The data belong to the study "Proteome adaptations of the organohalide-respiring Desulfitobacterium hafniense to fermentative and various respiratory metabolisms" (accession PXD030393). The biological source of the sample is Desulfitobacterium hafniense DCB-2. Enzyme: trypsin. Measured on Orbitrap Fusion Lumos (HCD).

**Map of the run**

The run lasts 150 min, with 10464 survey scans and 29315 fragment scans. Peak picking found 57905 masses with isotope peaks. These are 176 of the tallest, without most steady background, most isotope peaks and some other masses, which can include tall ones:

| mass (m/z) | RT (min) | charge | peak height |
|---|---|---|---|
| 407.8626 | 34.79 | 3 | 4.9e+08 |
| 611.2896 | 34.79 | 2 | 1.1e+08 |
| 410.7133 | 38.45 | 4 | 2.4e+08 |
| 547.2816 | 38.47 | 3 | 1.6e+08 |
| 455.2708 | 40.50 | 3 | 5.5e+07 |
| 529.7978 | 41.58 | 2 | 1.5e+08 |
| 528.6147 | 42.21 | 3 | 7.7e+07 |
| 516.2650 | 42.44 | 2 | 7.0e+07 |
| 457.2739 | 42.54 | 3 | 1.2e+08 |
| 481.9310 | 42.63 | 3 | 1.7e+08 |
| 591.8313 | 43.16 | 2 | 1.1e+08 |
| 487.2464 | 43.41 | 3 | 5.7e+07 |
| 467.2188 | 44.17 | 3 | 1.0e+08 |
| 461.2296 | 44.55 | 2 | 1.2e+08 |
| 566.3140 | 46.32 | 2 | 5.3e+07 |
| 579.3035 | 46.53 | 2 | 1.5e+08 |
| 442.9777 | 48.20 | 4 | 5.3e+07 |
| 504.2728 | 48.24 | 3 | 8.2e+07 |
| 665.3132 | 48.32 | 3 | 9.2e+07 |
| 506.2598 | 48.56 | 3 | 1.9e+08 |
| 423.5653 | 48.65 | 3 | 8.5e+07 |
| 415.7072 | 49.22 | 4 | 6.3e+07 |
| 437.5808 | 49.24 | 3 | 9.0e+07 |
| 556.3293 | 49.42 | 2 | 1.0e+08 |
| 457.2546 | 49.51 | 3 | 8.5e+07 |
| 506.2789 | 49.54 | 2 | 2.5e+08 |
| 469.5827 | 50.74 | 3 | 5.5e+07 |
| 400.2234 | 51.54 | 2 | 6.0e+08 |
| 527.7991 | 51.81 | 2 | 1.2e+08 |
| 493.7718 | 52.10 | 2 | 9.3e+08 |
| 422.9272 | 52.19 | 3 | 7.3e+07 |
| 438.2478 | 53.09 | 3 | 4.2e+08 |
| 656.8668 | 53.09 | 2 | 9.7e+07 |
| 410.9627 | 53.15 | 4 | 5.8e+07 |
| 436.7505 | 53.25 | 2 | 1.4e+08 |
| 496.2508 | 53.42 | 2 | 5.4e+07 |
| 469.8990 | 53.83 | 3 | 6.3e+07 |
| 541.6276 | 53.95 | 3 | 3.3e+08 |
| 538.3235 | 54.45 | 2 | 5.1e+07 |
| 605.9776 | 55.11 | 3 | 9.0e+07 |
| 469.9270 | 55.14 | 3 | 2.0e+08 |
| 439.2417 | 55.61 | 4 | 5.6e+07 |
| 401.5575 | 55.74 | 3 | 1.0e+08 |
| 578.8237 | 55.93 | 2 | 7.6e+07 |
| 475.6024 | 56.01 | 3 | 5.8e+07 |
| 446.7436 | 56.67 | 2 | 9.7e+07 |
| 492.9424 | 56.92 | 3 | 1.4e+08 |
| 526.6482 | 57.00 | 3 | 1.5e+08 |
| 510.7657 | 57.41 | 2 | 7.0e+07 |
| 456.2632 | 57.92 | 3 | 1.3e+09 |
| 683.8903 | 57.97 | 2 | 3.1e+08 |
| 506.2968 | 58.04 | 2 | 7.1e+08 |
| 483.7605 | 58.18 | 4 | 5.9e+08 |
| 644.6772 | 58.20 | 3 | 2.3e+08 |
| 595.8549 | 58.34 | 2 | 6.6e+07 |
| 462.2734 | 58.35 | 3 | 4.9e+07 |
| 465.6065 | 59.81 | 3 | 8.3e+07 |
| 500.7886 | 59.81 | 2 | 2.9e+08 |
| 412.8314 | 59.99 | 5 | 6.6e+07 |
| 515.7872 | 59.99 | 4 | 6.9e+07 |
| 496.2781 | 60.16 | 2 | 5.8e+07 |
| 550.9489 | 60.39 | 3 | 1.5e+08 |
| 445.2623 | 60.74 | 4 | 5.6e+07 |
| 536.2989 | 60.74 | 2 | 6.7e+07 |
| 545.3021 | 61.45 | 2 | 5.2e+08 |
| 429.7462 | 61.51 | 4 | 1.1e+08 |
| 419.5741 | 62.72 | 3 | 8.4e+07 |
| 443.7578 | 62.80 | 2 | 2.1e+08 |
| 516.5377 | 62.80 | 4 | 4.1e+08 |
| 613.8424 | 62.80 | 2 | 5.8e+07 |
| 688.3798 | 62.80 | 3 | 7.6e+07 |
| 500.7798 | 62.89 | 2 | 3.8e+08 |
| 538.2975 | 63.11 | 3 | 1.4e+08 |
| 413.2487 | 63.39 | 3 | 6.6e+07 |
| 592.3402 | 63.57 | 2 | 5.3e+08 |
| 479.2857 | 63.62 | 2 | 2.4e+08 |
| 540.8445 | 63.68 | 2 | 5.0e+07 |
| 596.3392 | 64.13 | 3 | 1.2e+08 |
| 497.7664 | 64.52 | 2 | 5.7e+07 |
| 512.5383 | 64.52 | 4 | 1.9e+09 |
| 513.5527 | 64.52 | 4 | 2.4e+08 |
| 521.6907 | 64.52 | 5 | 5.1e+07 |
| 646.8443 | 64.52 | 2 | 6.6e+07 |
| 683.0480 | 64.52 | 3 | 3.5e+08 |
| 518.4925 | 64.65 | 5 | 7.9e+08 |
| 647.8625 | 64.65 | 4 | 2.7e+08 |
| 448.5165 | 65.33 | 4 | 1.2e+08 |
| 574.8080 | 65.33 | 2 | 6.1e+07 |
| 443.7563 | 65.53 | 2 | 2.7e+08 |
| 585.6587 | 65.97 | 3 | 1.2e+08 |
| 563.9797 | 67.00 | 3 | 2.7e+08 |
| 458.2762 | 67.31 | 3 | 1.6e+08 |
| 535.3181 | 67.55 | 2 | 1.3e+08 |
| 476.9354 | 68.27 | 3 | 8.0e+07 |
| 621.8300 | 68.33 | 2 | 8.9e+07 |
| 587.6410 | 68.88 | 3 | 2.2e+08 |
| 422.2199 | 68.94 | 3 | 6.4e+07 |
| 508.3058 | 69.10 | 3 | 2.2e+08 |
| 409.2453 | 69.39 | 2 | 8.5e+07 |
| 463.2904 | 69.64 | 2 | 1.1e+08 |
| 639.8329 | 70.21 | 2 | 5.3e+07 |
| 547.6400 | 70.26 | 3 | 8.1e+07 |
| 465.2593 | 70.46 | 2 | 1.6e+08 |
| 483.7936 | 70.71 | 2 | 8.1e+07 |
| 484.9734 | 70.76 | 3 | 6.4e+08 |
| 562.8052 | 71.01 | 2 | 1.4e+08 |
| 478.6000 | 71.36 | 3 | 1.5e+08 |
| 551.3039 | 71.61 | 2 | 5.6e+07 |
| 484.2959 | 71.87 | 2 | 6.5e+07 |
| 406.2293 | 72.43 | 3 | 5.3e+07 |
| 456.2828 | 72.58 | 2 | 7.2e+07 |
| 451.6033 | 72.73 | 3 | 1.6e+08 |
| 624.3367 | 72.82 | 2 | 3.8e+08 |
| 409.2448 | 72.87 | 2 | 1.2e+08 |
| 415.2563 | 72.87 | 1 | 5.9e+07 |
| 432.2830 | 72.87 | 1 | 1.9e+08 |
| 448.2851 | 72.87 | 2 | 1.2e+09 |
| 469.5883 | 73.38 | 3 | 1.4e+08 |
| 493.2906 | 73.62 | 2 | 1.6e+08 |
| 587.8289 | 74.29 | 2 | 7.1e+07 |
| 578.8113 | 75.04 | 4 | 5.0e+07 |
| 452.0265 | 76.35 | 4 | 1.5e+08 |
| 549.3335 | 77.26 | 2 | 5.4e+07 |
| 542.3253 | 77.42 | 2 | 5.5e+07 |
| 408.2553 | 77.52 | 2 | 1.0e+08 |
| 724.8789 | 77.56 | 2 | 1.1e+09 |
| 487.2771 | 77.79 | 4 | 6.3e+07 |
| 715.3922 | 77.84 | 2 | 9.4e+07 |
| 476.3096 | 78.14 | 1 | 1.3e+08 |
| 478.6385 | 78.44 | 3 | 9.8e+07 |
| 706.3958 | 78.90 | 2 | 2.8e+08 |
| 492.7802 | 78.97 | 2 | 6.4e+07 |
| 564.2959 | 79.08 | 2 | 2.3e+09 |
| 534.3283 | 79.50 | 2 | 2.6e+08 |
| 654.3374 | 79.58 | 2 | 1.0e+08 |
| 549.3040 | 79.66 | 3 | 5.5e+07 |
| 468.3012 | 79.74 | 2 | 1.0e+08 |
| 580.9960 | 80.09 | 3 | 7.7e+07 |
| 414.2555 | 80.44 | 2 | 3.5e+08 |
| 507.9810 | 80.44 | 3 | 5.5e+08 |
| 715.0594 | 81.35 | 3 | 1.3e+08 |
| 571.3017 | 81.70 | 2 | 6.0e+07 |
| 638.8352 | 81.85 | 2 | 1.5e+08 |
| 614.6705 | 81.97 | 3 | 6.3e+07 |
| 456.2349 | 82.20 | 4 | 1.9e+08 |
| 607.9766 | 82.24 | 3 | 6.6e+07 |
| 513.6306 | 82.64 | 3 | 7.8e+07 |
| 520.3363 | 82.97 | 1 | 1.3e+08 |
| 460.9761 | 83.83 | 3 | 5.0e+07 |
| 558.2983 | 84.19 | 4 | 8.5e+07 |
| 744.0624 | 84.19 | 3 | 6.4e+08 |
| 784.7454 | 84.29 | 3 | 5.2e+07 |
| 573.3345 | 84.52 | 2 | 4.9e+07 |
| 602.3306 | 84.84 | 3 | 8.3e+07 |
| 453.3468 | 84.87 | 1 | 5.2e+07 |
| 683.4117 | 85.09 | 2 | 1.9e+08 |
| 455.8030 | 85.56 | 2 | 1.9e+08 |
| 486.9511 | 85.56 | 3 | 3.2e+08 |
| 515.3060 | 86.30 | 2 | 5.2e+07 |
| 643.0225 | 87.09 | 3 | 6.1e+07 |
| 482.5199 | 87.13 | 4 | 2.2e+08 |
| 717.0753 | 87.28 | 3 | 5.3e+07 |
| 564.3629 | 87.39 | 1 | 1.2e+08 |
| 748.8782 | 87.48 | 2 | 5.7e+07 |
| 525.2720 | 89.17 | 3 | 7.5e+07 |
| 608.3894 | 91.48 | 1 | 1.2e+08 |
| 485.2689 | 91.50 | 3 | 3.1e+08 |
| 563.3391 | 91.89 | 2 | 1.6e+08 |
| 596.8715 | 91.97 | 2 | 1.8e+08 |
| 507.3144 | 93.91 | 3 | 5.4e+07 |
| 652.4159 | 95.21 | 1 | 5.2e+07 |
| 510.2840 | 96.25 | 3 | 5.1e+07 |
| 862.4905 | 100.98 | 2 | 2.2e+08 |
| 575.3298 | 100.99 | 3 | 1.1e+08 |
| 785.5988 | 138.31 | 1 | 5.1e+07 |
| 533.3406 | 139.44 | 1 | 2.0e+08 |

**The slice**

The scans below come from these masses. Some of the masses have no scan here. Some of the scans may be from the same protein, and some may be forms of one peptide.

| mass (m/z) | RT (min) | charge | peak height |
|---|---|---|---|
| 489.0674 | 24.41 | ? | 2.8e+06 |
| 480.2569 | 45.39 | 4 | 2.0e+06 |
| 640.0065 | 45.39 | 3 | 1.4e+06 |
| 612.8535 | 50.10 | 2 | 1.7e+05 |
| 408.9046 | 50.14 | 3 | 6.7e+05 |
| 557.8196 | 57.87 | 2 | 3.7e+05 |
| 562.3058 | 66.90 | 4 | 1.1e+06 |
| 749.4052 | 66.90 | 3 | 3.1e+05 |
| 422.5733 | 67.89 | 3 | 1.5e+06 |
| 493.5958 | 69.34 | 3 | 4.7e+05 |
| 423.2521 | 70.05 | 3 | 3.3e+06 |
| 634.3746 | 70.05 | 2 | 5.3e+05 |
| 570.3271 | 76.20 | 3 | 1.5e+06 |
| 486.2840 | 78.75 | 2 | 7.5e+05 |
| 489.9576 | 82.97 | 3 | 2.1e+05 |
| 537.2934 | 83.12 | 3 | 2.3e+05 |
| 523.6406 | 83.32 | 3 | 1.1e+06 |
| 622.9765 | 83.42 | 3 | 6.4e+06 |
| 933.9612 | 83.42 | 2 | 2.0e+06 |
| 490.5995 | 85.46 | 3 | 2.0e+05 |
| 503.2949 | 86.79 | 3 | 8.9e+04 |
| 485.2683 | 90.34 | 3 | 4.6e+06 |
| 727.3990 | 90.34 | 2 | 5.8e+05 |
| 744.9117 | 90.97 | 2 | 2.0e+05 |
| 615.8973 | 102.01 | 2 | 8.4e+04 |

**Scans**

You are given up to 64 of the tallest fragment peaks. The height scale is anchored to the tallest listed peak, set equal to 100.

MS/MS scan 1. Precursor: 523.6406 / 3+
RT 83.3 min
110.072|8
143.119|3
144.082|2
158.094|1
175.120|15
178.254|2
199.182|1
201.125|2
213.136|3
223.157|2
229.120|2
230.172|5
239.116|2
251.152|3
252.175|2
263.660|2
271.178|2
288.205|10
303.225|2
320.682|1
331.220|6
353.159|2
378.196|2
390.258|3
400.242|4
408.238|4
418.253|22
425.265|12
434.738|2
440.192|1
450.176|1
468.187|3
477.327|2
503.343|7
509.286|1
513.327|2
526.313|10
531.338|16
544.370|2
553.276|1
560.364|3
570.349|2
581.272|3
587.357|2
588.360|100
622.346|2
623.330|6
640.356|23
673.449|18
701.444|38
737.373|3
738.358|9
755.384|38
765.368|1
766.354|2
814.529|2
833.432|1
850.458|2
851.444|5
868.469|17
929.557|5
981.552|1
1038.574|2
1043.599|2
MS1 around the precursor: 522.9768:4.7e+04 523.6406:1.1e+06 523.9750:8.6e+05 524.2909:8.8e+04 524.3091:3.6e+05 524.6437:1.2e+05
Assignments: imm. H (110.072), y1-NH3 (158.094), y1 (175.120), internal SL (201.125), y3++ (213.136), internal HL-CO (223.157), internal LD (229.120), cleaved tag (230.172), internal TH (239.116), internal HL (251.152), y4++ (263.660), y2-NH3 (271.178), y2 (288.205), a1 (303.225), y5++ (320.682), b1 (331.220), internal NTH (353.159), y6++ (378.196), a2 (390.258), b2-H2O (400.242), y3-NH3 (408.238), b2 (418.253), y3 (425.265), y7++ (434.738), internal DNTH (468.187), a3 (503.343), y4-NH3 (509.286), b3-H2O (513.327), y4 (526.313), b3 (531.338), a4 (560.364), b4-H2O (570.349), b4 (588.360), y5-H2O (622.346), y5-NH3 (623.330), y5 (640.356), a5 (673.449), b5 (701.444), y6-H2O (737.373), y6-NH3 (738.358), y6 (755.384), b6 (814.529), y7-H2O (850.458), y7-NH3 (851.444), y7 (868.469), b7 (929.557), y8 (981.552), y9 (1038.574), b8 (1043.599)
First choice: [+229.1629]-TSLGLLDNTHLR - 0.99
From: Methyltransferase type 12 (Dhaf_4464, B8FVR5)

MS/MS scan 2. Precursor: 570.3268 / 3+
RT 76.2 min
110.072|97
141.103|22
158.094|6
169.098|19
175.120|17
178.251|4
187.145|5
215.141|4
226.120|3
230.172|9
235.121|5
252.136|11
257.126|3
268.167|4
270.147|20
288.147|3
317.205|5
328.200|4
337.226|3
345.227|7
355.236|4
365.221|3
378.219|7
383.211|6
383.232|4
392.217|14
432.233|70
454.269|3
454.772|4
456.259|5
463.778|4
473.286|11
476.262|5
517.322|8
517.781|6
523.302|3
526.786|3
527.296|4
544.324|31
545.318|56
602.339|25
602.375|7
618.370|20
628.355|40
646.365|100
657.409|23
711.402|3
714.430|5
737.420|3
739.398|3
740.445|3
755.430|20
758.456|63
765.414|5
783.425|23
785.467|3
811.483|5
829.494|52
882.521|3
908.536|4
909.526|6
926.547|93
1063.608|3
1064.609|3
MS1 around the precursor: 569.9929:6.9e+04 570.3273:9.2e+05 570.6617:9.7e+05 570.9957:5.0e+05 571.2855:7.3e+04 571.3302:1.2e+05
Assignments: imm. H (110.072), internal PA-CO (141.103), y1-NH3 (158.094), internal PA (169.098), y1 (175.120), internal LT-CO (187.145), internal LT (215.141), cleaved tag (230.172), internal HP (235.121), internal PAT-H2O (252.136), internal AQG (257.126), internal PAT (270.147), b1 (317.205), y3-NH3 (328.200), y3 (345.227), b5-H2O++ (383.211), internal PATL (383.232), b5++ (392.217), b2 (432.233), internal PATLA (454.269), y9-H2O++ (454.772), y4-NH3 (456.259), y9++ (463.778), y4 (473.286), b7++ (476.262), a3 (517.322), b8-H2O++ (517.781), y10-H2O++ (523.302), b8++ (526.786), y5 (544.324), b3 (545.318), a4 (618.370), b4-H2O (628.355), b4 (646.365), y6 (657.409), y7-H2O (740.445), a5 (755.430), y7 (758.456), b5-H2O (765.414), b5 (783.425), y8-H2O (811.483), y8 (829.494), y9-H2O (908.536), y9-NH3 (909.526), y9 (926.547), y10 (1063.608), y10 M+1 (1064.609)
First choice: [+229.1629]-SDLTHPATLAQGLR - 0.99
From: Extracellular ligand-binding receptor (Dhaf_0110, B8FZ96)

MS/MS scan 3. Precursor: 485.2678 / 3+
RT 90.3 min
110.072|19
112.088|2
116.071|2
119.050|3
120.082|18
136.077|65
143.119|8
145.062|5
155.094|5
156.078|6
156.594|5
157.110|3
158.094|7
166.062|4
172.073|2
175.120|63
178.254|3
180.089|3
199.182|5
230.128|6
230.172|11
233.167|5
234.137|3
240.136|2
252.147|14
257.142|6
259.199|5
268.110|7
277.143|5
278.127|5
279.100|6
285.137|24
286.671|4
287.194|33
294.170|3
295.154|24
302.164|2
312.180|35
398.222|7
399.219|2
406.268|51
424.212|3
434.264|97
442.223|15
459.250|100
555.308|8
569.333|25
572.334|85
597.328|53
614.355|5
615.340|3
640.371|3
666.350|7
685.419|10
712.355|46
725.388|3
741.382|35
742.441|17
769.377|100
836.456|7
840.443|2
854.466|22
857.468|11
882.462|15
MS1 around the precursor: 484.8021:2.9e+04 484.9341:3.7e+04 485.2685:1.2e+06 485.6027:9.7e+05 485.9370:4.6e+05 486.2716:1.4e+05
Assignments: imm. H (110.072), imm. R-NH3 (112.088), imm. F (120.082), imm. Y (136.077), y2++ (156.594), y1-H2O (157.110), y1-NH3 (158.094), y1 (175.120), y3++ (230.128), cleaved tag (230.172), internal FH-CO (257.142), a1 (259.199), internal YD (279.100), internal FH (285.137), y4++ (286.671), b1 (287.194), y2-H2O (294.170), y2-NH3 (295.154), y2 (312.180), internal IFH (398.222), a2 (406.268), b2 (434.264), y3-NH3 (442.223), y3 (459.250), y4-NH3 (555.308), a3 (569.333), y4 (572.334), b3 (597.328), y5 (685.419), b4 (712.355), a5 (741.382), y6 (742.441), b5 (769.377), y7-NH3 (840.443), a6 (854.466), y7 (857.468), b6 (882.462)
First choice: [+229.1629]-GFYDGIIFHR - 0.99
From: Peptidyl-prolyl cis-trans isomerase (Dhaf_2997, B8FYU7)

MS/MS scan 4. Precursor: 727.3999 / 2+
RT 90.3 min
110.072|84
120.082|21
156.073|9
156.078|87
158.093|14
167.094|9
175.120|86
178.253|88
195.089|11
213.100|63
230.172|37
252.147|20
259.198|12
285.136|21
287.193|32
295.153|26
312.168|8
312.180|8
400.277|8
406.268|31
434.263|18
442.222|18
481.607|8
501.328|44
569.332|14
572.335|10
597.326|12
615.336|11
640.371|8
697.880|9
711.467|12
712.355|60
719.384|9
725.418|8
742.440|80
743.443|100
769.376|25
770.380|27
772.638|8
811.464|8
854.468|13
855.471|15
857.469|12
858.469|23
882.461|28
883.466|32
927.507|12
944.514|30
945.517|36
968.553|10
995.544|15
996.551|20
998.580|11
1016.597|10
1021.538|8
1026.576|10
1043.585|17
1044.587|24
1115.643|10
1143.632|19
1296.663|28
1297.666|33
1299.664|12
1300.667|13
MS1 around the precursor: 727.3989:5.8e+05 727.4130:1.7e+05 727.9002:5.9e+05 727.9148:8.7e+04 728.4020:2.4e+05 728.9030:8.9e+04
Same neutral mass as scan 3, at another charge and at about the same time. Recurring here: scan 3's b4, b5, b6, y1, y2, y4, y6 and y7.
Assignments: imm. H (110.072), imm. F (120.082), y1-NH3 (158.093), y1 (175.120), cleaved tag (230.172), a1 (259.198), b1 (287.193), y2-NH3 (295.153), y2 (312.180), a2 (406.268), b2 (434.263), y3-NH3 (442.222), a3 (569.332), y4 (572.335), b3 (597.326), b4 (712.355), y6-NH3 (725.418), y6 (742.440), b5 (769.376), a6 (854.468), y7 (857.469), b6 (882.461), b7 (995.544)
First choice: [+229.1629]-GFYDGIIFHR - 0.99
From: Peptidyl-prolyl cis-trans isomerase (Dhaf_2997, B8FYU7)

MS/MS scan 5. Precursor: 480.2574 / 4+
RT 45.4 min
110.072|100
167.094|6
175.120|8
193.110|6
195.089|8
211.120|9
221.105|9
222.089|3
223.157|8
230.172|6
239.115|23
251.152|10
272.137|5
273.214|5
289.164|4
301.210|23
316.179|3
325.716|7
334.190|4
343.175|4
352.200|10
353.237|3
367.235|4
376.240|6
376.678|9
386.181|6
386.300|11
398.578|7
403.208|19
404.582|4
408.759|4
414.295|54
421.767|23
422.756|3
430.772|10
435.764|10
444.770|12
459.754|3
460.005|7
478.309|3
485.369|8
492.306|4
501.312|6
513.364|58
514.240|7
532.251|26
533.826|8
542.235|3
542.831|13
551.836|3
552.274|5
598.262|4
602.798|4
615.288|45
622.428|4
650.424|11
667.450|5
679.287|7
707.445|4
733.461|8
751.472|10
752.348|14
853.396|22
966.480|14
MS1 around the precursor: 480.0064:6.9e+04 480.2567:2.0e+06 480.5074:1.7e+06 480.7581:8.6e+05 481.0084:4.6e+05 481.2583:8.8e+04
Assignments: imm. H (110.072), y1 (175.120), internal HT-CO (211.120), internal HT-H2O (221.105), internal HL-CO (223.157), cleaved tag (230.172), internal HT (239.115), internal HL (251.152), y2-NH3 (272.137), a1 (273.214), y2 (289.164), b1 (301.210), b4++ (325.716), internal THL-H2O (334.190), internal THL (352.200), b5-H2O++ (367.235), b5++ (376.240), y3-NH3 (386.181), a2 (386.300), y3 (403.208), b2 (414.295), b6-H2O++ (435.764), b6++ (444.770), a3 (485.369), b7-H2O++ (492.306), b7++ (501.312), b3 (513.364), y4-H2O (514.240), y4 (532.251), b8-H2O++ (542.831), b8++ (551.836), y5-CH4SO (615.288), a4 (622.428), b4 (650.424), y5 (679.287), b5-H2O (733.461), b5 (751.472), y6-CH4SO (752.348), y7-CH4SO (853.396), y8-CH4SO (966.480)
First choice: [+229.1629]-AIVHTHLTHM[+15.9949]ENNR - 0.99
From: Transcriptional regulator, TetR family (Dhaf_4533, B8FWN6)

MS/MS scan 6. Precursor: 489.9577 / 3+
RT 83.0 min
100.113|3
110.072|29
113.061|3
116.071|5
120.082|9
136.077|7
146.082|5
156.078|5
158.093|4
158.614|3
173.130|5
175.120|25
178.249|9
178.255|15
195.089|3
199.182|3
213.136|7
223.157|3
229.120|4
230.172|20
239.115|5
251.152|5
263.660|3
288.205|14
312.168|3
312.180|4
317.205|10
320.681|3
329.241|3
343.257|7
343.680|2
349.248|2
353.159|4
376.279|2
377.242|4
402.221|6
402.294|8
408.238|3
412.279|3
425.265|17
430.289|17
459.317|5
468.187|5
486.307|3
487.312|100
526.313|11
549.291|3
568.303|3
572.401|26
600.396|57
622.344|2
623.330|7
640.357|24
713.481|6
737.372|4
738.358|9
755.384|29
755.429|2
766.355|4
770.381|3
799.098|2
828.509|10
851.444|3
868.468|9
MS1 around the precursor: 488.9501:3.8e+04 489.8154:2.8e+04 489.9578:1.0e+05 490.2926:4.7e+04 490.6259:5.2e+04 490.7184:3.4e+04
Relative to scan 1, this peptide measures about 101.05 Da lighter. Shared peaks include that scan's y3, y3++, y4, y4++, y5, y5++, y6 and y7. Shifted by that mass: scan 1's b2 to 317.205 (b1 here), b3 to 430.289 (b2 here), b4 to 487.312 (b3 here), b5 to 600.396 (b4 here), b6 to 713.481 (b5 here).
Assignments: imm. H (110.072), y1-NH3 (158.093), y1 (175.120), y3++ (213.136), internal HL-CO (223.157), internal LD (229.120), cleaved tag (230.172), internal TH (239.115), internal HL (251.152), y4++ (263.660), y2 (288.205), y5-NH3++ (312.168), b1 (317.205), y5++ (320.681), internal NTH (353.159), a2 (402.294), y3-NH3 (408.238), b2-H2O (412.279), y3 (425.265), b2 (430.289), a3 (459.317), internal DNTH (468.187), b3 (487.312), y4 (526.313), a4 (572.401), b4 (600.396), y5-H2O (622.344), y5-NH3 (623.330), y5 (640.357), b5 (713.481), y6-H2O (737.372), y6-NH3 (738.358), y6 (755.384), b6 (828.509), y7-NH3 (851.444), y7 (868.468)
First choice: [+229.1629]-SLGLLDNTHLR - 0.99
From: Methyltransferase type 12 (Dhaf_4464, B8FVR5)

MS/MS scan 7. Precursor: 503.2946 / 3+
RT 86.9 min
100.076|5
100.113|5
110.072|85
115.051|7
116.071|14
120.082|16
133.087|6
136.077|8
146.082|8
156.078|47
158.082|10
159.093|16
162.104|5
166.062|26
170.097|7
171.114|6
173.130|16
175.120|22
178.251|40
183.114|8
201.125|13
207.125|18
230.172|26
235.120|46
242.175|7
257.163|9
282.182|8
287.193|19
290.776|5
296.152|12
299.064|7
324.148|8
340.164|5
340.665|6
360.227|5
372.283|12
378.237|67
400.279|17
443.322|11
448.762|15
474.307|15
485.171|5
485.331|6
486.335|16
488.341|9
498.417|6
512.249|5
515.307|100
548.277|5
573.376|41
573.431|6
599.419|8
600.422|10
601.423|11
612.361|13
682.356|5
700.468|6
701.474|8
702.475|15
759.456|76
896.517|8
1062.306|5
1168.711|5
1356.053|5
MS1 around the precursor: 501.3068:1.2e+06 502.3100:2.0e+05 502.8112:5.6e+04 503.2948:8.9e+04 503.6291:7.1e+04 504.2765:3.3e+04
Assignments: imm. H (110.072), imm. W (159.093), internal VT-CO (173.130), y1 (175.120), internal VT-H2O (183.114), internal VT (201.125), internal PH-CO (207.125), cleaved tag (230.172), internal PH (235.120), y2-NH3 (257.163), b1 (287.193), internal HW-CO (296.152), internal HW (324.148), a2 (372.283), b2 (400.279), y7++ (448.762), y4 (474.307), b3 (515.307), y5 (573.376), b4 (612.361), y6 (759.456), y7 (896.517)
First choice: [+229.1629]-GIDPHWVTVVR - 0.99
From: EamA domain-containing protein (Dhaf_2596, B8FVB4)

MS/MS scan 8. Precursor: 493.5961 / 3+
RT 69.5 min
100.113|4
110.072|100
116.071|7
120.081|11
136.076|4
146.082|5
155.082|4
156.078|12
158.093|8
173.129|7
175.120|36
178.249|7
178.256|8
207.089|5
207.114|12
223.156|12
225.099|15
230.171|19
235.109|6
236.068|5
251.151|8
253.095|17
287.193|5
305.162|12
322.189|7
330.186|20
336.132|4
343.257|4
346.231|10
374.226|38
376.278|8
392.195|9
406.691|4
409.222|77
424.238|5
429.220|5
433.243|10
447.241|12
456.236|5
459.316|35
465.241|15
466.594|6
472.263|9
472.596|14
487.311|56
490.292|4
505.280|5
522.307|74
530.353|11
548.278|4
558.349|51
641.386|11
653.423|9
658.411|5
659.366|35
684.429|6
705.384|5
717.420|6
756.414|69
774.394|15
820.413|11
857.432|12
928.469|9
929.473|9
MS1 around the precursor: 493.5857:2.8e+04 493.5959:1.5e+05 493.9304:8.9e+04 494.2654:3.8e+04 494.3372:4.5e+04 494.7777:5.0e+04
Assignments: imm. H (110.072), imm. F (120.081), y1-NH3 (158.093), y1 (175.120), internal SF-CO (207.114), internal HI-CO (223.156), internal DH-CO (225.099), cleaved tag (230.171), internal SF (235.109), internal HI (251.151), internal DH (253.095), b1 (287.193), y2-NH3 (305.162), y2 (322.189), y5++ (330.186), a2 (346.231), b2 (374.226), y3-NH3 (392.195), y3 (409.222), a3 (459.316), p-CH4SO+++ (472.263), p-CH4SO+++ M+1 (472.596), b3 (487.311), y4-NH3 (505.280), y4 (522.307), a4 (530.353), b4 (558.349), b5-CH4SO (641.386), y5 (659.366), b5 (705.384), b6-CH4SO (756.414), y6 (774.394), b6 (820.413), y7-CH4SO (857.432), y8-CH4SO (928.469), y8-CH4SO M+1 (929.473)
First choice: [+229.1629]-GSIAM[+15.9949]DHISFR - 0.99
From: ABC transporter related (Dhaf_0113, B8FZ99)

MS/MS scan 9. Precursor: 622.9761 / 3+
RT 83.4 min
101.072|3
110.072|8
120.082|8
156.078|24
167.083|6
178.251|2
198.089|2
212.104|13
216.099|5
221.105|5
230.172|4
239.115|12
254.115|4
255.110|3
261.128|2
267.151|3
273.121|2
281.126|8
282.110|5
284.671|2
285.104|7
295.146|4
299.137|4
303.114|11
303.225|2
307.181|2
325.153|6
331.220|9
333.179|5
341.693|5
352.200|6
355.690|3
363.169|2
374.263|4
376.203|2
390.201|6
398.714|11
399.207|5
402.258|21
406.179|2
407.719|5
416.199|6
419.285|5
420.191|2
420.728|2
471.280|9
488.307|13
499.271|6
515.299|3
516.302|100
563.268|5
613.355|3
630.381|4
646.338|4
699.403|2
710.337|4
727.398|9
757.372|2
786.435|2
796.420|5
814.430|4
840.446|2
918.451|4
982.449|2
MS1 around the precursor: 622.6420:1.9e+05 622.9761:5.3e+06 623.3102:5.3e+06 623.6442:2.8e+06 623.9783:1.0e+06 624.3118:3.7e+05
Assignments: imm. Q (101.072), imm. H (110.072), imm. F (120.082), y1 (156.078), internal SQ-H2O (198.089), internal NP (212.104), internal SQ (216.099), cleaved tag (230.172), y2-CH4SO (239.115), internal NSA-H2O (255.110), internal LM[+15.9949] (261.128), internal FF-CO (267.151), internal NSA (273.121), internal PNS-H2O (281.126), y2-H2O (285.104), internal FF (295.146), internal PNS (299.137), y2 (303.114), a1 (303.225), b1 (331.220), y3-CH4SO (352.200), internal SQF (363.169), a2 (374.263), b2 (402.258), y3 (416.199), internal GSQF (420.191), a3 (488.307), b3-NH3 (499.271), b3 (516.302), y4 (563.268), b4 (613.355), y5-CH4SO (646.338), a5 (699.403), y5 (710.337), b5 (727.398), a6 (786.435), b6-H2O (796.420), b6 (814.430), y8-CH4SO (918.451), y8 (982.449)
First choice: [+229.1629]-TANPNSAGSQFFLM[+15.9949]H - 0.99
From: Peptidyl-prolyl cis-trans isomerase (Dhaf_2997, B8FYU7)

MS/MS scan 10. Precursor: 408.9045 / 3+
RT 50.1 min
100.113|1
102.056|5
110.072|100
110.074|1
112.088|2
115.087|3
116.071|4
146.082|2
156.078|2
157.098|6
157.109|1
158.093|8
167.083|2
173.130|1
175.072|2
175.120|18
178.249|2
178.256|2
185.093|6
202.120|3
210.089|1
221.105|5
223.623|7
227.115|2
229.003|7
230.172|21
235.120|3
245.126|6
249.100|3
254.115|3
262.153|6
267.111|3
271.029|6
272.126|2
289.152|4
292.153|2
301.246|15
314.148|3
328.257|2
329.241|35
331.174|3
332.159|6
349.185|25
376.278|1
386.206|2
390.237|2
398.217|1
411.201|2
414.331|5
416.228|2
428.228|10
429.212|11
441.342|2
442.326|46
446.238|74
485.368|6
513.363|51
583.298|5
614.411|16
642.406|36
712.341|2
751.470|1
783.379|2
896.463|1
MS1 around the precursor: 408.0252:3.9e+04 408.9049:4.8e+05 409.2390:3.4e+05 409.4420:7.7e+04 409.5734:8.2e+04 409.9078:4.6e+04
Assignments: imm. E (102.056), imm. H (110.072), imm. R-NH3 (112.088), internal PS-CO (157.098), y1-H2O (157.109), y1-NH3 (158.093), internal PS-H2O (167.083), internal SS (175.072), y1 (175.120), internal PS (185.093), y4++ (223.623), cleaved tag (230.172), internal HP (235.120), y2-NH3 (245.126), internal EH-H2O (249.100), internal PSS-H2O (254.115), y2 (262.153), internal EH (267.111), internal PSS (272.126), y5++ (292.153), a1 (301.246), b1 (329.241), y3-H2O (331.174), y3-NH3 (332.159), y3 (349.185), b5++ (390.237), a2 (414.331), y4-H2O (428.228), y4-NH3 (429.212), b2 (442.326), y4 (446.238), a3 (485.368), b3 (513.363), y5 (583.298), a4 (614.411), b4 (642.406), y6 (712.341), y7 (783.379), y8 (896.463)
First choice: [+229.1629]-VLAEHPSSR - 0.99
From: HTH-type transcriptional regulatory protein TyrR (Dhaf_1326, B8G264)

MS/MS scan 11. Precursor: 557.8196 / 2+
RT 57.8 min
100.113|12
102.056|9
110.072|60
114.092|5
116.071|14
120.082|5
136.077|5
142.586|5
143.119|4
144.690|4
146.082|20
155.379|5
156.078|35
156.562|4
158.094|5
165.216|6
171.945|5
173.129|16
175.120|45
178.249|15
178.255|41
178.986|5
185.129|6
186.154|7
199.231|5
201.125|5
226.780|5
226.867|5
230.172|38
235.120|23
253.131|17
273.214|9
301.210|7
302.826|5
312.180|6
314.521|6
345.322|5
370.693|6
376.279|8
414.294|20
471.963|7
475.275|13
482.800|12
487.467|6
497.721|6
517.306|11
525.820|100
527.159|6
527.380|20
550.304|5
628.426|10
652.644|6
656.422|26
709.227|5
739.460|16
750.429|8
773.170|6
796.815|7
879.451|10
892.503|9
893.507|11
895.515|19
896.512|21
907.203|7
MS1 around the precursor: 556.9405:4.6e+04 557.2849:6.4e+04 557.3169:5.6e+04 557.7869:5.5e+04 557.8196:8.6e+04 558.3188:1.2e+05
Assignments: imm. E (102.056), imm. H (110.072), y1-NH3 (158.094), y1 (175.120), cleaved tag (230.172), a1 (273.214), b1 (301.210), y2 (312.180), b2 (414.294), p-CH4SO++ (525.820), b3 (527.380), a4 (628.426), b4 (656.422), b5-CH4SO (739.460), y6-CH4SO (750.429)
First choice: [+229.1629]-ALLEM[+15.9949]HR - 0.80; another sequence or form - 0.20
From: Methyltransferase type 11 (Dhaf_1914, B8FR39), if the peptide is right

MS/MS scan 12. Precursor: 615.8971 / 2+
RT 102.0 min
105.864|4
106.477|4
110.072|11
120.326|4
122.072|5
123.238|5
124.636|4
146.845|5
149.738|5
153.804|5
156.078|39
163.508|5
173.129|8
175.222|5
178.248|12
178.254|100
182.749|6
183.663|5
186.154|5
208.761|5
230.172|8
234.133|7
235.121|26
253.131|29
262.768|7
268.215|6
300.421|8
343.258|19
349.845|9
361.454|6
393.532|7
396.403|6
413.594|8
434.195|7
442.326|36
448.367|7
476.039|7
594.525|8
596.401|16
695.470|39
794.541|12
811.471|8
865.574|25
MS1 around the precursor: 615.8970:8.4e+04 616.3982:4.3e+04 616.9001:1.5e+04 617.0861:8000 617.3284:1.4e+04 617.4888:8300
Assignments: imm. H (110.072), y1 (156.078), cleaved tag (230.172), y2-H2O (235.121), y2 (253.131), b1 (343.258), b2 (442.326), b4 (596.401), b5 (695.470), b6 (794.541), b7 (865.574)
First choice: [+229.1629]-LVPGVVALPH - 0.99
From: Molybdopterin oxidoreductase (Dhaf_2338, B8FTD5)

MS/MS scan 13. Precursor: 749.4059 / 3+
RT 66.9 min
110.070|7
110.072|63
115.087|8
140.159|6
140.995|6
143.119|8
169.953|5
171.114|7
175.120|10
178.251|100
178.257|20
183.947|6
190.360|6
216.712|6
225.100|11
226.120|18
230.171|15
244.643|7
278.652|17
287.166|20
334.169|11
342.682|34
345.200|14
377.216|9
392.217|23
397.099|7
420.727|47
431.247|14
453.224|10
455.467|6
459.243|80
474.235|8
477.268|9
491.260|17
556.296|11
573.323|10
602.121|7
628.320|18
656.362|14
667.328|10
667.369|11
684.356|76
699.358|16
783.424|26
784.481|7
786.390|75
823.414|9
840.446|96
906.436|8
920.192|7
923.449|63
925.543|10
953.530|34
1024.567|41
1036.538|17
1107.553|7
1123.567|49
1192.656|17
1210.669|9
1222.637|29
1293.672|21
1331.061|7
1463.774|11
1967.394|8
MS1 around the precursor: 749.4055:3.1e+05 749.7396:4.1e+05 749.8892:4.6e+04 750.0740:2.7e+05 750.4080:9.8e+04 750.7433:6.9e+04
Assignments: imm. H (110.072), internal GL-CO (143.119), internal GL (171.114), y1 (175.120), internal HS (225.100), internal PQ (226.120), cleaved tag (230.171), b1 (345.200), y3 (377.216), a2 (431.247), y8-H2O++ (453.224), b2 (459.243), y4-NH3 (474.235), y4 (491.260), b3 (556.296), y5 (628.320), a4 (656.362), b4-NH3 (667.328), b4 (684.356), y6 (699.358), b5 (783.424), y7 (786.390), b6-NH3 (823.414), b6 (840.446), y8 (923.449), b7 (953.530), b8 (1024.567), y9 (1036.538), y10 (1123.567), b10-H2O (1192.656), b10 (1210.669), y11 (1222.637), y12 (1293.672), y14 (1463.774)
First choice: [+229.1629]-DNPQVGLAVSLHSAHNTTR - 0.99
From: Probable dual-specificity RNA methyltransferase RlmN (rlmN, B8FS78)

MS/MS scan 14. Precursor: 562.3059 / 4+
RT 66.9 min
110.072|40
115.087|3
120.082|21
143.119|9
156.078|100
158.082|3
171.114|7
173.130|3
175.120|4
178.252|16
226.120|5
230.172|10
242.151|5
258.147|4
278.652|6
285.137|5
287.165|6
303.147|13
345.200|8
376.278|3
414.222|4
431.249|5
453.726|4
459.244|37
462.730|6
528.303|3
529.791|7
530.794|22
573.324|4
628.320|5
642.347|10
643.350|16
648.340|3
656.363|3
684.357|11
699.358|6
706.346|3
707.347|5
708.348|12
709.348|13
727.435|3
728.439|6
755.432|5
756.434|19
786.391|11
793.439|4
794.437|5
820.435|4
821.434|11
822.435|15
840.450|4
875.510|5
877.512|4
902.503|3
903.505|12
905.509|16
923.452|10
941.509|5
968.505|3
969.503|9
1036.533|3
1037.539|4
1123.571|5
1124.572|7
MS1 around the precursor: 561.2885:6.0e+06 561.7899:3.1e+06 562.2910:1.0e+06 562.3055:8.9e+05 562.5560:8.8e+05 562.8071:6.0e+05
Same neutral mass as scan 13, in a different charge state and at about the same time. The peaks in common include scan 13's b6, y1, y5, y6, y7, y8, y9 and y10.
Assignments: imm. H (110.072), y1 (175.120), cleaved tag (230.172), internal GLA (242.151), internal AVS (258.147), b1 (345.200), a2 (431.249), b2 (459.244), a3 (528.303), y5 (628.320), a4 (656.363), b4 (684.357), y6 (699.358), y7 (786.391), b6-H2O (822.435), b6 (840.450), y8 (923.452), y9 (1036.533), y9 M+1 (1037.539), y10 (1123.571)
First choice: [+229.1629]-DNPQVGLAVSLHSAHNTTR - 0.99
From: Probable dual-specificity RNA methyltransferase RlmN (rlmN, B8FS78)

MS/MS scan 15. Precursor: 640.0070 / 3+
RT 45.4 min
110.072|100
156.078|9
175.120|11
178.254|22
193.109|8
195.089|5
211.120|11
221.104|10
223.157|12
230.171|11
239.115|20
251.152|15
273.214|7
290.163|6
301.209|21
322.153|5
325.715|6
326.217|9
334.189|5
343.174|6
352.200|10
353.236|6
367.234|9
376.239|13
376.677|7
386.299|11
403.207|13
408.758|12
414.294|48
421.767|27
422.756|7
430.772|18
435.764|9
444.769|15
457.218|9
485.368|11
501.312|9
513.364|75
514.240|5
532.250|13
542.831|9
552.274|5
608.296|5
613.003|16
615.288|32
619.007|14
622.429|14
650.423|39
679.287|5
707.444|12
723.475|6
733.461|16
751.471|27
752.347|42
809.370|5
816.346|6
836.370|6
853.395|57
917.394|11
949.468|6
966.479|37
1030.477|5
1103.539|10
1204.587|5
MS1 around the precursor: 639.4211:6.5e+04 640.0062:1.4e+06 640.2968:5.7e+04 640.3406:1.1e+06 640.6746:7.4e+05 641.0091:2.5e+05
Same neutral mass as scan 5, at another charge and at about the same time. Recurring here: scan 5's b5, b5++, b6++, b7++, y1, y3, y4 and y5.
Assignments: imm. H (110.072), y1 (175.120), internal HT-CO (211.120), internal HT-H2O (221.104), internal HL-CO (223.157), cleaved tag (230.171), internal HT (239.115), internal HL (251.152), a1 (273.214), b1 (301.209), b4++ (325.715), internal THL-H2O (334.189), internal THL (352.200), b5-H2O++ (367.234), b5++ (376.239), a2 (386.299), y3 (403.207), b2 (414.294), b6-H2O++ (435.764), b6++ (444.769), a3 (485.368), b7++ (501.312), b3 (513.364), y4-H2O (514.240), y4 (532.250), b8-H2O++ (542.831), y5-CH4SO (615.288), a4 (622.429), b4 (650.423), y5 (679.287), a5 (723.475), b5-H2O (733.461), b5 (751.471), y6-CH4SO (752.347), y6 (816.346), y7-CH4SO (853.395), y7 (917.394), y8-CH4SO (966.479), y8 (1030.477), y9-CH4SO (1103.539), y10-CH4SO (1204.587)
First choice: [+229.1629]-AIVHTHLTHM[+15.9949]ENNR - 0.99
From: Transcriptional regulator, TetR family (Dhaf_4533, B8FWN6)

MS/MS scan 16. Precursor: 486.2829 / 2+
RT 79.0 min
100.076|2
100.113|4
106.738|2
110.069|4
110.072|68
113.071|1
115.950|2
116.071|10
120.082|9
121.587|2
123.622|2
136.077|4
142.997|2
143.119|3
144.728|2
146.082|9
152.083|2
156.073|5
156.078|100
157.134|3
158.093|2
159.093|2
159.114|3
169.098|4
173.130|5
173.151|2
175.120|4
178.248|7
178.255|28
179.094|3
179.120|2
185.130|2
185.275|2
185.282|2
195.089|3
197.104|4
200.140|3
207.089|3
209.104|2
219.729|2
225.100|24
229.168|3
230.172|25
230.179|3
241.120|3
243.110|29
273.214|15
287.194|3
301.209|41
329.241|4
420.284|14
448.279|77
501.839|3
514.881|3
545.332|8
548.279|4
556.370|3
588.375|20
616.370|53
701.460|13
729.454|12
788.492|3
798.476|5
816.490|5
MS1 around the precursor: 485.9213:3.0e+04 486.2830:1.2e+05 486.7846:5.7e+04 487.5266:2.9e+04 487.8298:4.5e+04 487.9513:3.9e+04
Assignments: imm. H (110.072), imm. F (120.082), y1 (156.078), internal AL-CO (157.134), internal PA (169.098), internal AL (185.130), y2-H2O (225.100), cleaved tag (230.172), y2 (243.110), a1 (273.214), b1 (301.209), a2 (420.284), b2 (448.279), b3 (545.332), a4 (588.375), b4 (616.370), a5 (701.460), b5 (729.454), a6 (788.492), b6-H2O (798.476), b6 (816.490)
First choice: [+229.1629]-AFPALSH - 0.95
From: Major facilitator superfamily MFS_1 (Dhaf_3037, B8FZZ9)

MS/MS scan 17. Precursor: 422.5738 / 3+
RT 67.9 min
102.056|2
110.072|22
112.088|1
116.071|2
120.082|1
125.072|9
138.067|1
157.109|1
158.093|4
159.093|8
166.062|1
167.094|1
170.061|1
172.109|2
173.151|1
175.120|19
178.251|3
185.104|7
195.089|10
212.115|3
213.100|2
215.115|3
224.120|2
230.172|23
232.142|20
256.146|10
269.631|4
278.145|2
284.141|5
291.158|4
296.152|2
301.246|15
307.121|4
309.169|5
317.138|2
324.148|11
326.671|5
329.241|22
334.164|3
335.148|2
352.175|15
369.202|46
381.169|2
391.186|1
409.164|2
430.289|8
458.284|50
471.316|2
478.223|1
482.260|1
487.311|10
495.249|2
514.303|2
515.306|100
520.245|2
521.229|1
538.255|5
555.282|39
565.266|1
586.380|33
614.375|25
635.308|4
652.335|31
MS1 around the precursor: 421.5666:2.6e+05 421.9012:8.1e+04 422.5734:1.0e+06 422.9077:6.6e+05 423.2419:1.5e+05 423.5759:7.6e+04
Assignments: imm. E (102.056), imm. H (110.072), imm. R-NH3 (112.088), y1-H2O (157.109), y1-NH3 (158.093), imm. W (159.093), internal HG-CO (167.094), y1 (175.120), y3++ (185.104), internal HG (195.089), y2-NH3 (215.115), cleaved tag (230.172), y2 (232.142), internal PW-CO (256.146), y4-NH3++ (269.631), y4++ (278.145), internal PW (284.141), internal WH-CO (296.152), a1 (301.246), internal WH (324.148), y5++ (326.671), b1 (329.241), y3-NH3 (352.175), y3 (369.202), internal WHG (381.169), a2 (430.289), b2 (458.284), internal PWHG (478.223), a3 (487.311), b3 (515.306), y4-NH3 (538.255), y4 (555.282), a4 (586.380), b4 (614.375), y5-NH3 (635.308), y5 (652.335)
First choice: [+229.1629]-VEGVPWHGR - 0.99
From: 1,4-alpha-glucan branching enzyme GlgB (glgB, Q24VW3)

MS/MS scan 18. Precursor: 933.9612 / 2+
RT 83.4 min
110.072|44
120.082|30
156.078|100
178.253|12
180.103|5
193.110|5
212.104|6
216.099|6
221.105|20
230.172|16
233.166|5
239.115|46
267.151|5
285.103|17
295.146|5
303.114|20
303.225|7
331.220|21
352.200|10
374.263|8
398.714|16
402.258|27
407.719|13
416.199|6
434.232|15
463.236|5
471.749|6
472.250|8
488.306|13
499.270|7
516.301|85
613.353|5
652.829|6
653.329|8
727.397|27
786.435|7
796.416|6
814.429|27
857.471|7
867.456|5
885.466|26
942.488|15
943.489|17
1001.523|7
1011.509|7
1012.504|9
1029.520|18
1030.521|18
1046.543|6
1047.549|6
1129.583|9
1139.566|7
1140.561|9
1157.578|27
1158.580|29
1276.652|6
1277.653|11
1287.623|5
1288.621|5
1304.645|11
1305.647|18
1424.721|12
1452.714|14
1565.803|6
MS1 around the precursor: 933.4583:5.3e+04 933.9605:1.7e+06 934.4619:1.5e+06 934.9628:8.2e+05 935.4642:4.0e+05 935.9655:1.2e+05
Same neutral mass as scan 9, in a different charge state and at about the same time. Recurring here: that scan's b2, b3, b4, b5, b6, y1, y2 and y3.
Assignments: imm. H (110.072), imm. F (120.082), y1 (156.078), internal NP (212.104), internal SQ (216.099), cleaved tag (230.172), y2-CH4SO (239.115), internal FF-CO (267.151), y2-H2O (285.103), internal FF (295.146), y2 (303.114), a1 (303.225), b1 (331.220), y3-CH4SO (352.200), a2 (374.263), b2 (402.258), y3 (416.199), a3 (488.306), b3-NH3 (499.270), b3 (516.301), b4 (613.353), b5 (727.397), a6 (786.435), b6-H2O (796.416), b6 (814.429), a7 (857.471), b7-H2O (867.456), b7 (885.466), b8 (942.488), b8 M+1 (943.489), a9 (1001.523), b9-H2O (1011.509), b9-NH3 (1012.504), b9 (1029.520), b9 M+1 (1030.521), a10 (1129.583), b10-H2O (1139.566), b10-NH3 (1140.561), b10 (1157.578), b10 M+1 (1158.580), a11 (1276.652), b11-NH3 (1287.623), b11-NH3 M+1 (1288.621), b11 (1304.645)
First choice: [+229.1629]-TANPNSAGSQFFLM[+15.9949]H - 0.99
From: Peptidyl-prolyl cis-trans isomerase (Dhaf_2997, B8FYU7)

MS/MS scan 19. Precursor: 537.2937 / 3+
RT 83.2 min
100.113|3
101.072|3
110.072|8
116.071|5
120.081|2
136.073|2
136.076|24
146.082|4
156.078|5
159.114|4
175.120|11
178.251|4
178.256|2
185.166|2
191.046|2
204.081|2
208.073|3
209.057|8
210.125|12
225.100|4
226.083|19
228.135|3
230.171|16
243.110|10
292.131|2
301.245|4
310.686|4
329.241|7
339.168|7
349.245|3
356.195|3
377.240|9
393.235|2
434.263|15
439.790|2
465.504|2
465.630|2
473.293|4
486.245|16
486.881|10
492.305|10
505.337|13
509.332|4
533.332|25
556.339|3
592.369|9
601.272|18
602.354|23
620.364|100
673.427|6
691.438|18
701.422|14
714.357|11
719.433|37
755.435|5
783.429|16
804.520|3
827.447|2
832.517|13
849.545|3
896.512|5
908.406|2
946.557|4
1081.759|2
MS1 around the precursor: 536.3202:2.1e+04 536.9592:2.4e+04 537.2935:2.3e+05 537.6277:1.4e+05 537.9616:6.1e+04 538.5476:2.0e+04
Assignments: imm. Q (101.072), imm. H (110.072), imm. Y (136.076), y1 (175.120), internal SH (225.100), cleaved tag (230.171), y5-H2O++ (292.131), a1 (301.245), b1 (329.241), y4 (486.245), b2 (492.305), a3 (592.369), y5 (601.272), b3-H2O (602.354), b3 (620.364), y6 (714.357), a4 (755.435), b4 (783.429), y7 (827.447), b5 (896.512)
First choice: [+229.1629]-VYQYLIN[+0.9840]SSHR - 0.99
From: Tetratricopeptide TPR_2 repeat protein (Dhaf_3919, B8FSE6)

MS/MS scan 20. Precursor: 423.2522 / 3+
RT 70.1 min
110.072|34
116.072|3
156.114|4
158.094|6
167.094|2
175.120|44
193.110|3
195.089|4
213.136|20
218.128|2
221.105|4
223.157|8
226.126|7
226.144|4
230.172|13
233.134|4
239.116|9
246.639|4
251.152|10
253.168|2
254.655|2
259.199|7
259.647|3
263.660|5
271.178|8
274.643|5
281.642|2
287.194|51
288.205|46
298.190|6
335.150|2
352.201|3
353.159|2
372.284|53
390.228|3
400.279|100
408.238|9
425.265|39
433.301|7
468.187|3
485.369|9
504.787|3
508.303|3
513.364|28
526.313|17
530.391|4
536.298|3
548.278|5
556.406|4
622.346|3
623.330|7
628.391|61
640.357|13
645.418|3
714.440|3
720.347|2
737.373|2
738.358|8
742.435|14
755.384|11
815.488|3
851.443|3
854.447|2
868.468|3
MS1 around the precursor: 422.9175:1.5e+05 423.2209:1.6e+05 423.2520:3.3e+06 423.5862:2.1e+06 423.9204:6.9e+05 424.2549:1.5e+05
Compared with scan 6, this peptide measures about 200.12 Da lighter. Shared peaks include that scan's y2, y3, y3++, y4, y4++, y5, y6 and y7. Moved by the same mass: scan 6's b3 to 287.194 (b1 here), b4 to 400.279 (b2 here), b5 to 513.364 (b3 here), b6 to 628.391 (b4 here).
Assignments: imm. H (110.072), y1-NH3 (158.094), y1 (175.120), y3++ (213.136), internal TH-H2O (221.105), internal HL-CO (223.157), cleaved tag (230.172), internal TH (239.116), internal HL (251.152), y4-H2O++ (254.655), a1 (259.199), y4++ (263.660), y2-NH3 (271.178), b1 (287.194), y2 (288.205), internal NTH-H2O (335.150), internal THL (352.201), internal NTH (353.159), a2 (372.284), b2 (400.279), y3-NH3 (408.238), y3 (425.265), internal DNTH (468.187), a3 (485.369), y4-H2O (508.303), b3 (513.364), y4 (526.313), y5-H2O (622.346), y5-NH3 (623.330), b4 (628.391), y5 (640.357), a5 (714.440), y6-H2O (737.373), y6-NH3 (738.358), b5 (742.435), y6 (755.384), y7-NH3 (851.443), y7 (868.468)
First choice: [+229.1629]-GLLDNTHLR - 0.99
From: Methyltransferase type 12 (Dhaf_4464, B8FVR5)

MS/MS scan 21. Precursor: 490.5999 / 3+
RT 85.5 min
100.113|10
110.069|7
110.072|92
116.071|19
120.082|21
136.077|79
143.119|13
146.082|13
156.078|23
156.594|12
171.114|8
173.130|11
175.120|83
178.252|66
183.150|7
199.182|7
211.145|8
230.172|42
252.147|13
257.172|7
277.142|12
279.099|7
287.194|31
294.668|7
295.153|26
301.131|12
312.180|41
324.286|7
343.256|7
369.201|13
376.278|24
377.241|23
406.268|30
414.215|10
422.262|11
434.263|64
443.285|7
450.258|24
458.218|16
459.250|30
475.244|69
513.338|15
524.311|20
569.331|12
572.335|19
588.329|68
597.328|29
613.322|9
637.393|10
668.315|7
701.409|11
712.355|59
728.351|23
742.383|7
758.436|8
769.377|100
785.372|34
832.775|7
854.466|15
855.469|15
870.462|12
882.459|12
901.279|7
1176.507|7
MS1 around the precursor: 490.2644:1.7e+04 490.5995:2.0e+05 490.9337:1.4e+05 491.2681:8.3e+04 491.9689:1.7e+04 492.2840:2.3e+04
Assignments: -
First choice: unknown

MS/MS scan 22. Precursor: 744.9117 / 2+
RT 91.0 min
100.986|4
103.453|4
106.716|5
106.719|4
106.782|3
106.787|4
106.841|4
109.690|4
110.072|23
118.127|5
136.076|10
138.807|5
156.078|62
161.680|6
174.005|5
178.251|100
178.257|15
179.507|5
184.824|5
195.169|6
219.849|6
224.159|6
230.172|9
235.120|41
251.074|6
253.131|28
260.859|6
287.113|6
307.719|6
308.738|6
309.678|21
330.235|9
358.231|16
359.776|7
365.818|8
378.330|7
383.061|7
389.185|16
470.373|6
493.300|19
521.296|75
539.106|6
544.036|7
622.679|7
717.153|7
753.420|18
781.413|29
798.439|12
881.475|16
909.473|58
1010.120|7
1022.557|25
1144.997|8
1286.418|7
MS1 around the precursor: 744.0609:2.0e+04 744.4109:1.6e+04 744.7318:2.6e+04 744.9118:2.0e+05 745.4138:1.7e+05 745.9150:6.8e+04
Assignments: imm. H (110.072), imm. Y (136.076), y1 (156.078), cleaved tag (230.172), y2-H2O (235.120), y2 (253.131), a2 (330.235), b2 (358.231), internal PYQ (389.185), a3 (493.300), b3 (521.296), a5 (753.420), b5 (781.413), a6 (881.475), b6 (909.473), b7 (1022.557)
First choice: [+229.1629]-GAYPYQLITPH - 0.99
From: Molybdopterin oxidoreductase (Dhaf_2338, B8FTD5)

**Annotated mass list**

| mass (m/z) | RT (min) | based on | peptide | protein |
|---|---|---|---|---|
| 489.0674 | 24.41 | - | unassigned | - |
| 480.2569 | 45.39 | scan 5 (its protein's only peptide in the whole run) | [+229.1629]-AIVHTHLTHM[+15.9949]ENNR | Transcriptional regulator, TetR family (B8FWN6) (rests on one peptide) |
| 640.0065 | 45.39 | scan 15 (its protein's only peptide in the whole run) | [+229.1629]-AIVHTHLTHM[+15.9949]ENNR | Transcriptional regulator, TetR family (B8FWN6) (rests on one peptide) |
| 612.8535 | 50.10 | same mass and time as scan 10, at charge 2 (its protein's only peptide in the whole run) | [+229.1629]-VLAEHPSSR | HTH-type transcriptional regulatory protein TyrR (B8G264) (rests on one peptide) |
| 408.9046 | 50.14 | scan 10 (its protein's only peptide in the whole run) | [+229.1629]-VLAEHPSSR | HTH-type transcriptional regulatory protein TyrR (B8G264) (rests on one peptide) |
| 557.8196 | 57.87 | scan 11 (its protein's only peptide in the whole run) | [+229.1629]-ALLEM[+15.9949]HR (uncertain) | Methyltransferase type 11 (B8FR39), if the peptide is right (rests on one peptide) |
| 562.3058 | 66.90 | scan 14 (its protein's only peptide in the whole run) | [+229.1629]-DNPQVGLAVSLHSAHNTTR | rlmN (rests on one peptide) |
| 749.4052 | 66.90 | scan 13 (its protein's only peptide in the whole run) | [+229.1629]-DNPQVGLAVSLHSAHNTTR | rlmN (rests on one peptide) |
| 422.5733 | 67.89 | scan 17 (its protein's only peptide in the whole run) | [+229.1629]-VEGVPWHGR | glgB (rests on one peptide) |
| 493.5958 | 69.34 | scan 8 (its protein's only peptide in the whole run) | [+229.1629]-GSIAM[+15.9949]DHISFR | ABC transporter related (B8FZ99) (rests on one peptide) |
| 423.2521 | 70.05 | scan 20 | [+229.1629]-GLLDNTHLR | Methyltransferase type 12 (B8FVR5) |
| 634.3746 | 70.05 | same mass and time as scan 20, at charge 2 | [+229.1629]-GLLDNTHLR | Methyltransferase type 12 (B8FVR5) |
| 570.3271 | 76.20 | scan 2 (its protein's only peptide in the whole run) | [+229.1629]-SDLTHPATLAQGLR | Extracellular ligand-binding receptor (B8FZ96) (rests on one peptide) |
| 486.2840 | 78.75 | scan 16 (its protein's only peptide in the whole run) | [+229.1629]-AFPALSH | Major facilitator superfamily MFS_1 (B8FZZ9) (rests on one peptide) |
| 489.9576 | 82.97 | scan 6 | [+229.1629]-SLGLLDNTHLR | Methyltransferase type 12 (B8FVR5) |
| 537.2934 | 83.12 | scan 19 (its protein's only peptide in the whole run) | [+229.1629]-VYQYLIN[+0.9840]SSHR | Tetratricopeptide TPR_2 repeat protein (B8FSE6) (rests on one peptide) |
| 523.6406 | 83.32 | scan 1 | [+229.1629]-TSLGLLDNTHLR | Methyltransferase type 12 (B8FVR5) |
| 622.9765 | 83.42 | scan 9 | [+229.1629]-TANPNSAGSQFFLM[+15.9949]H | Peptidyl-prolyl cis-trans isomerase (B8FYU7) |
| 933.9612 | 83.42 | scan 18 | [+229.1629]-TANPNSAGSQFFLM[+15.9949]H | Peptidyl-prolyl cis-trans isomerase (B8FYU7) |
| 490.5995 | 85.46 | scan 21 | unassigned | - |
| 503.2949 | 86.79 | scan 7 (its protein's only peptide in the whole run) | [+229.1629]-GIDPHWVTVVR | EamA domain-containing protein (B8FVB4) (rests on one peptide) |
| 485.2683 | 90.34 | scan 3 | [+229.1629]-GFYDGIIFHR | Peptidyl-prolyl cis-trans isomerase (B8FYU7) |
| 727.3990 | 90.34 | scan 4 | [+229.1629]-GFYDGIIFHR | Peptidyl-prolyl cis-trans isomerase (B8FYU7) |
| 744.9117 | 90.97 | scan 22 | [+229.1629]-GAYPYQLITPH | Molybdopterin oxidoreductase (B8FTD5) |
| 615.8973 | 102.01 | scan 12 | [+229.1629]-LVPGVVALPH | Molybdopterin oxidoreductase (B8FTD5) |

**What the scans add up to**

- Scans 1, 6 and 20: 3 peptides of Methyltransferase type 12 (Dhaf_4464, B8FVR5). These scans cover residues 154-165 of its 543 residues.
- Scans 3, 4, 9 and 18: 2 peptides of Peptidyl-prolyl cis-trans isomerase (Dhaf_2997, B8FYU7). These scans cover residues 46-55 and 104-118 of its 169 residues.
- Scans 12 and 22: 2 peptides of Molybdopterin oxidoreductase (Dhaf_2338, B8FTD5). These scans cover residues 744-754 and 814-823 of its 884 residues.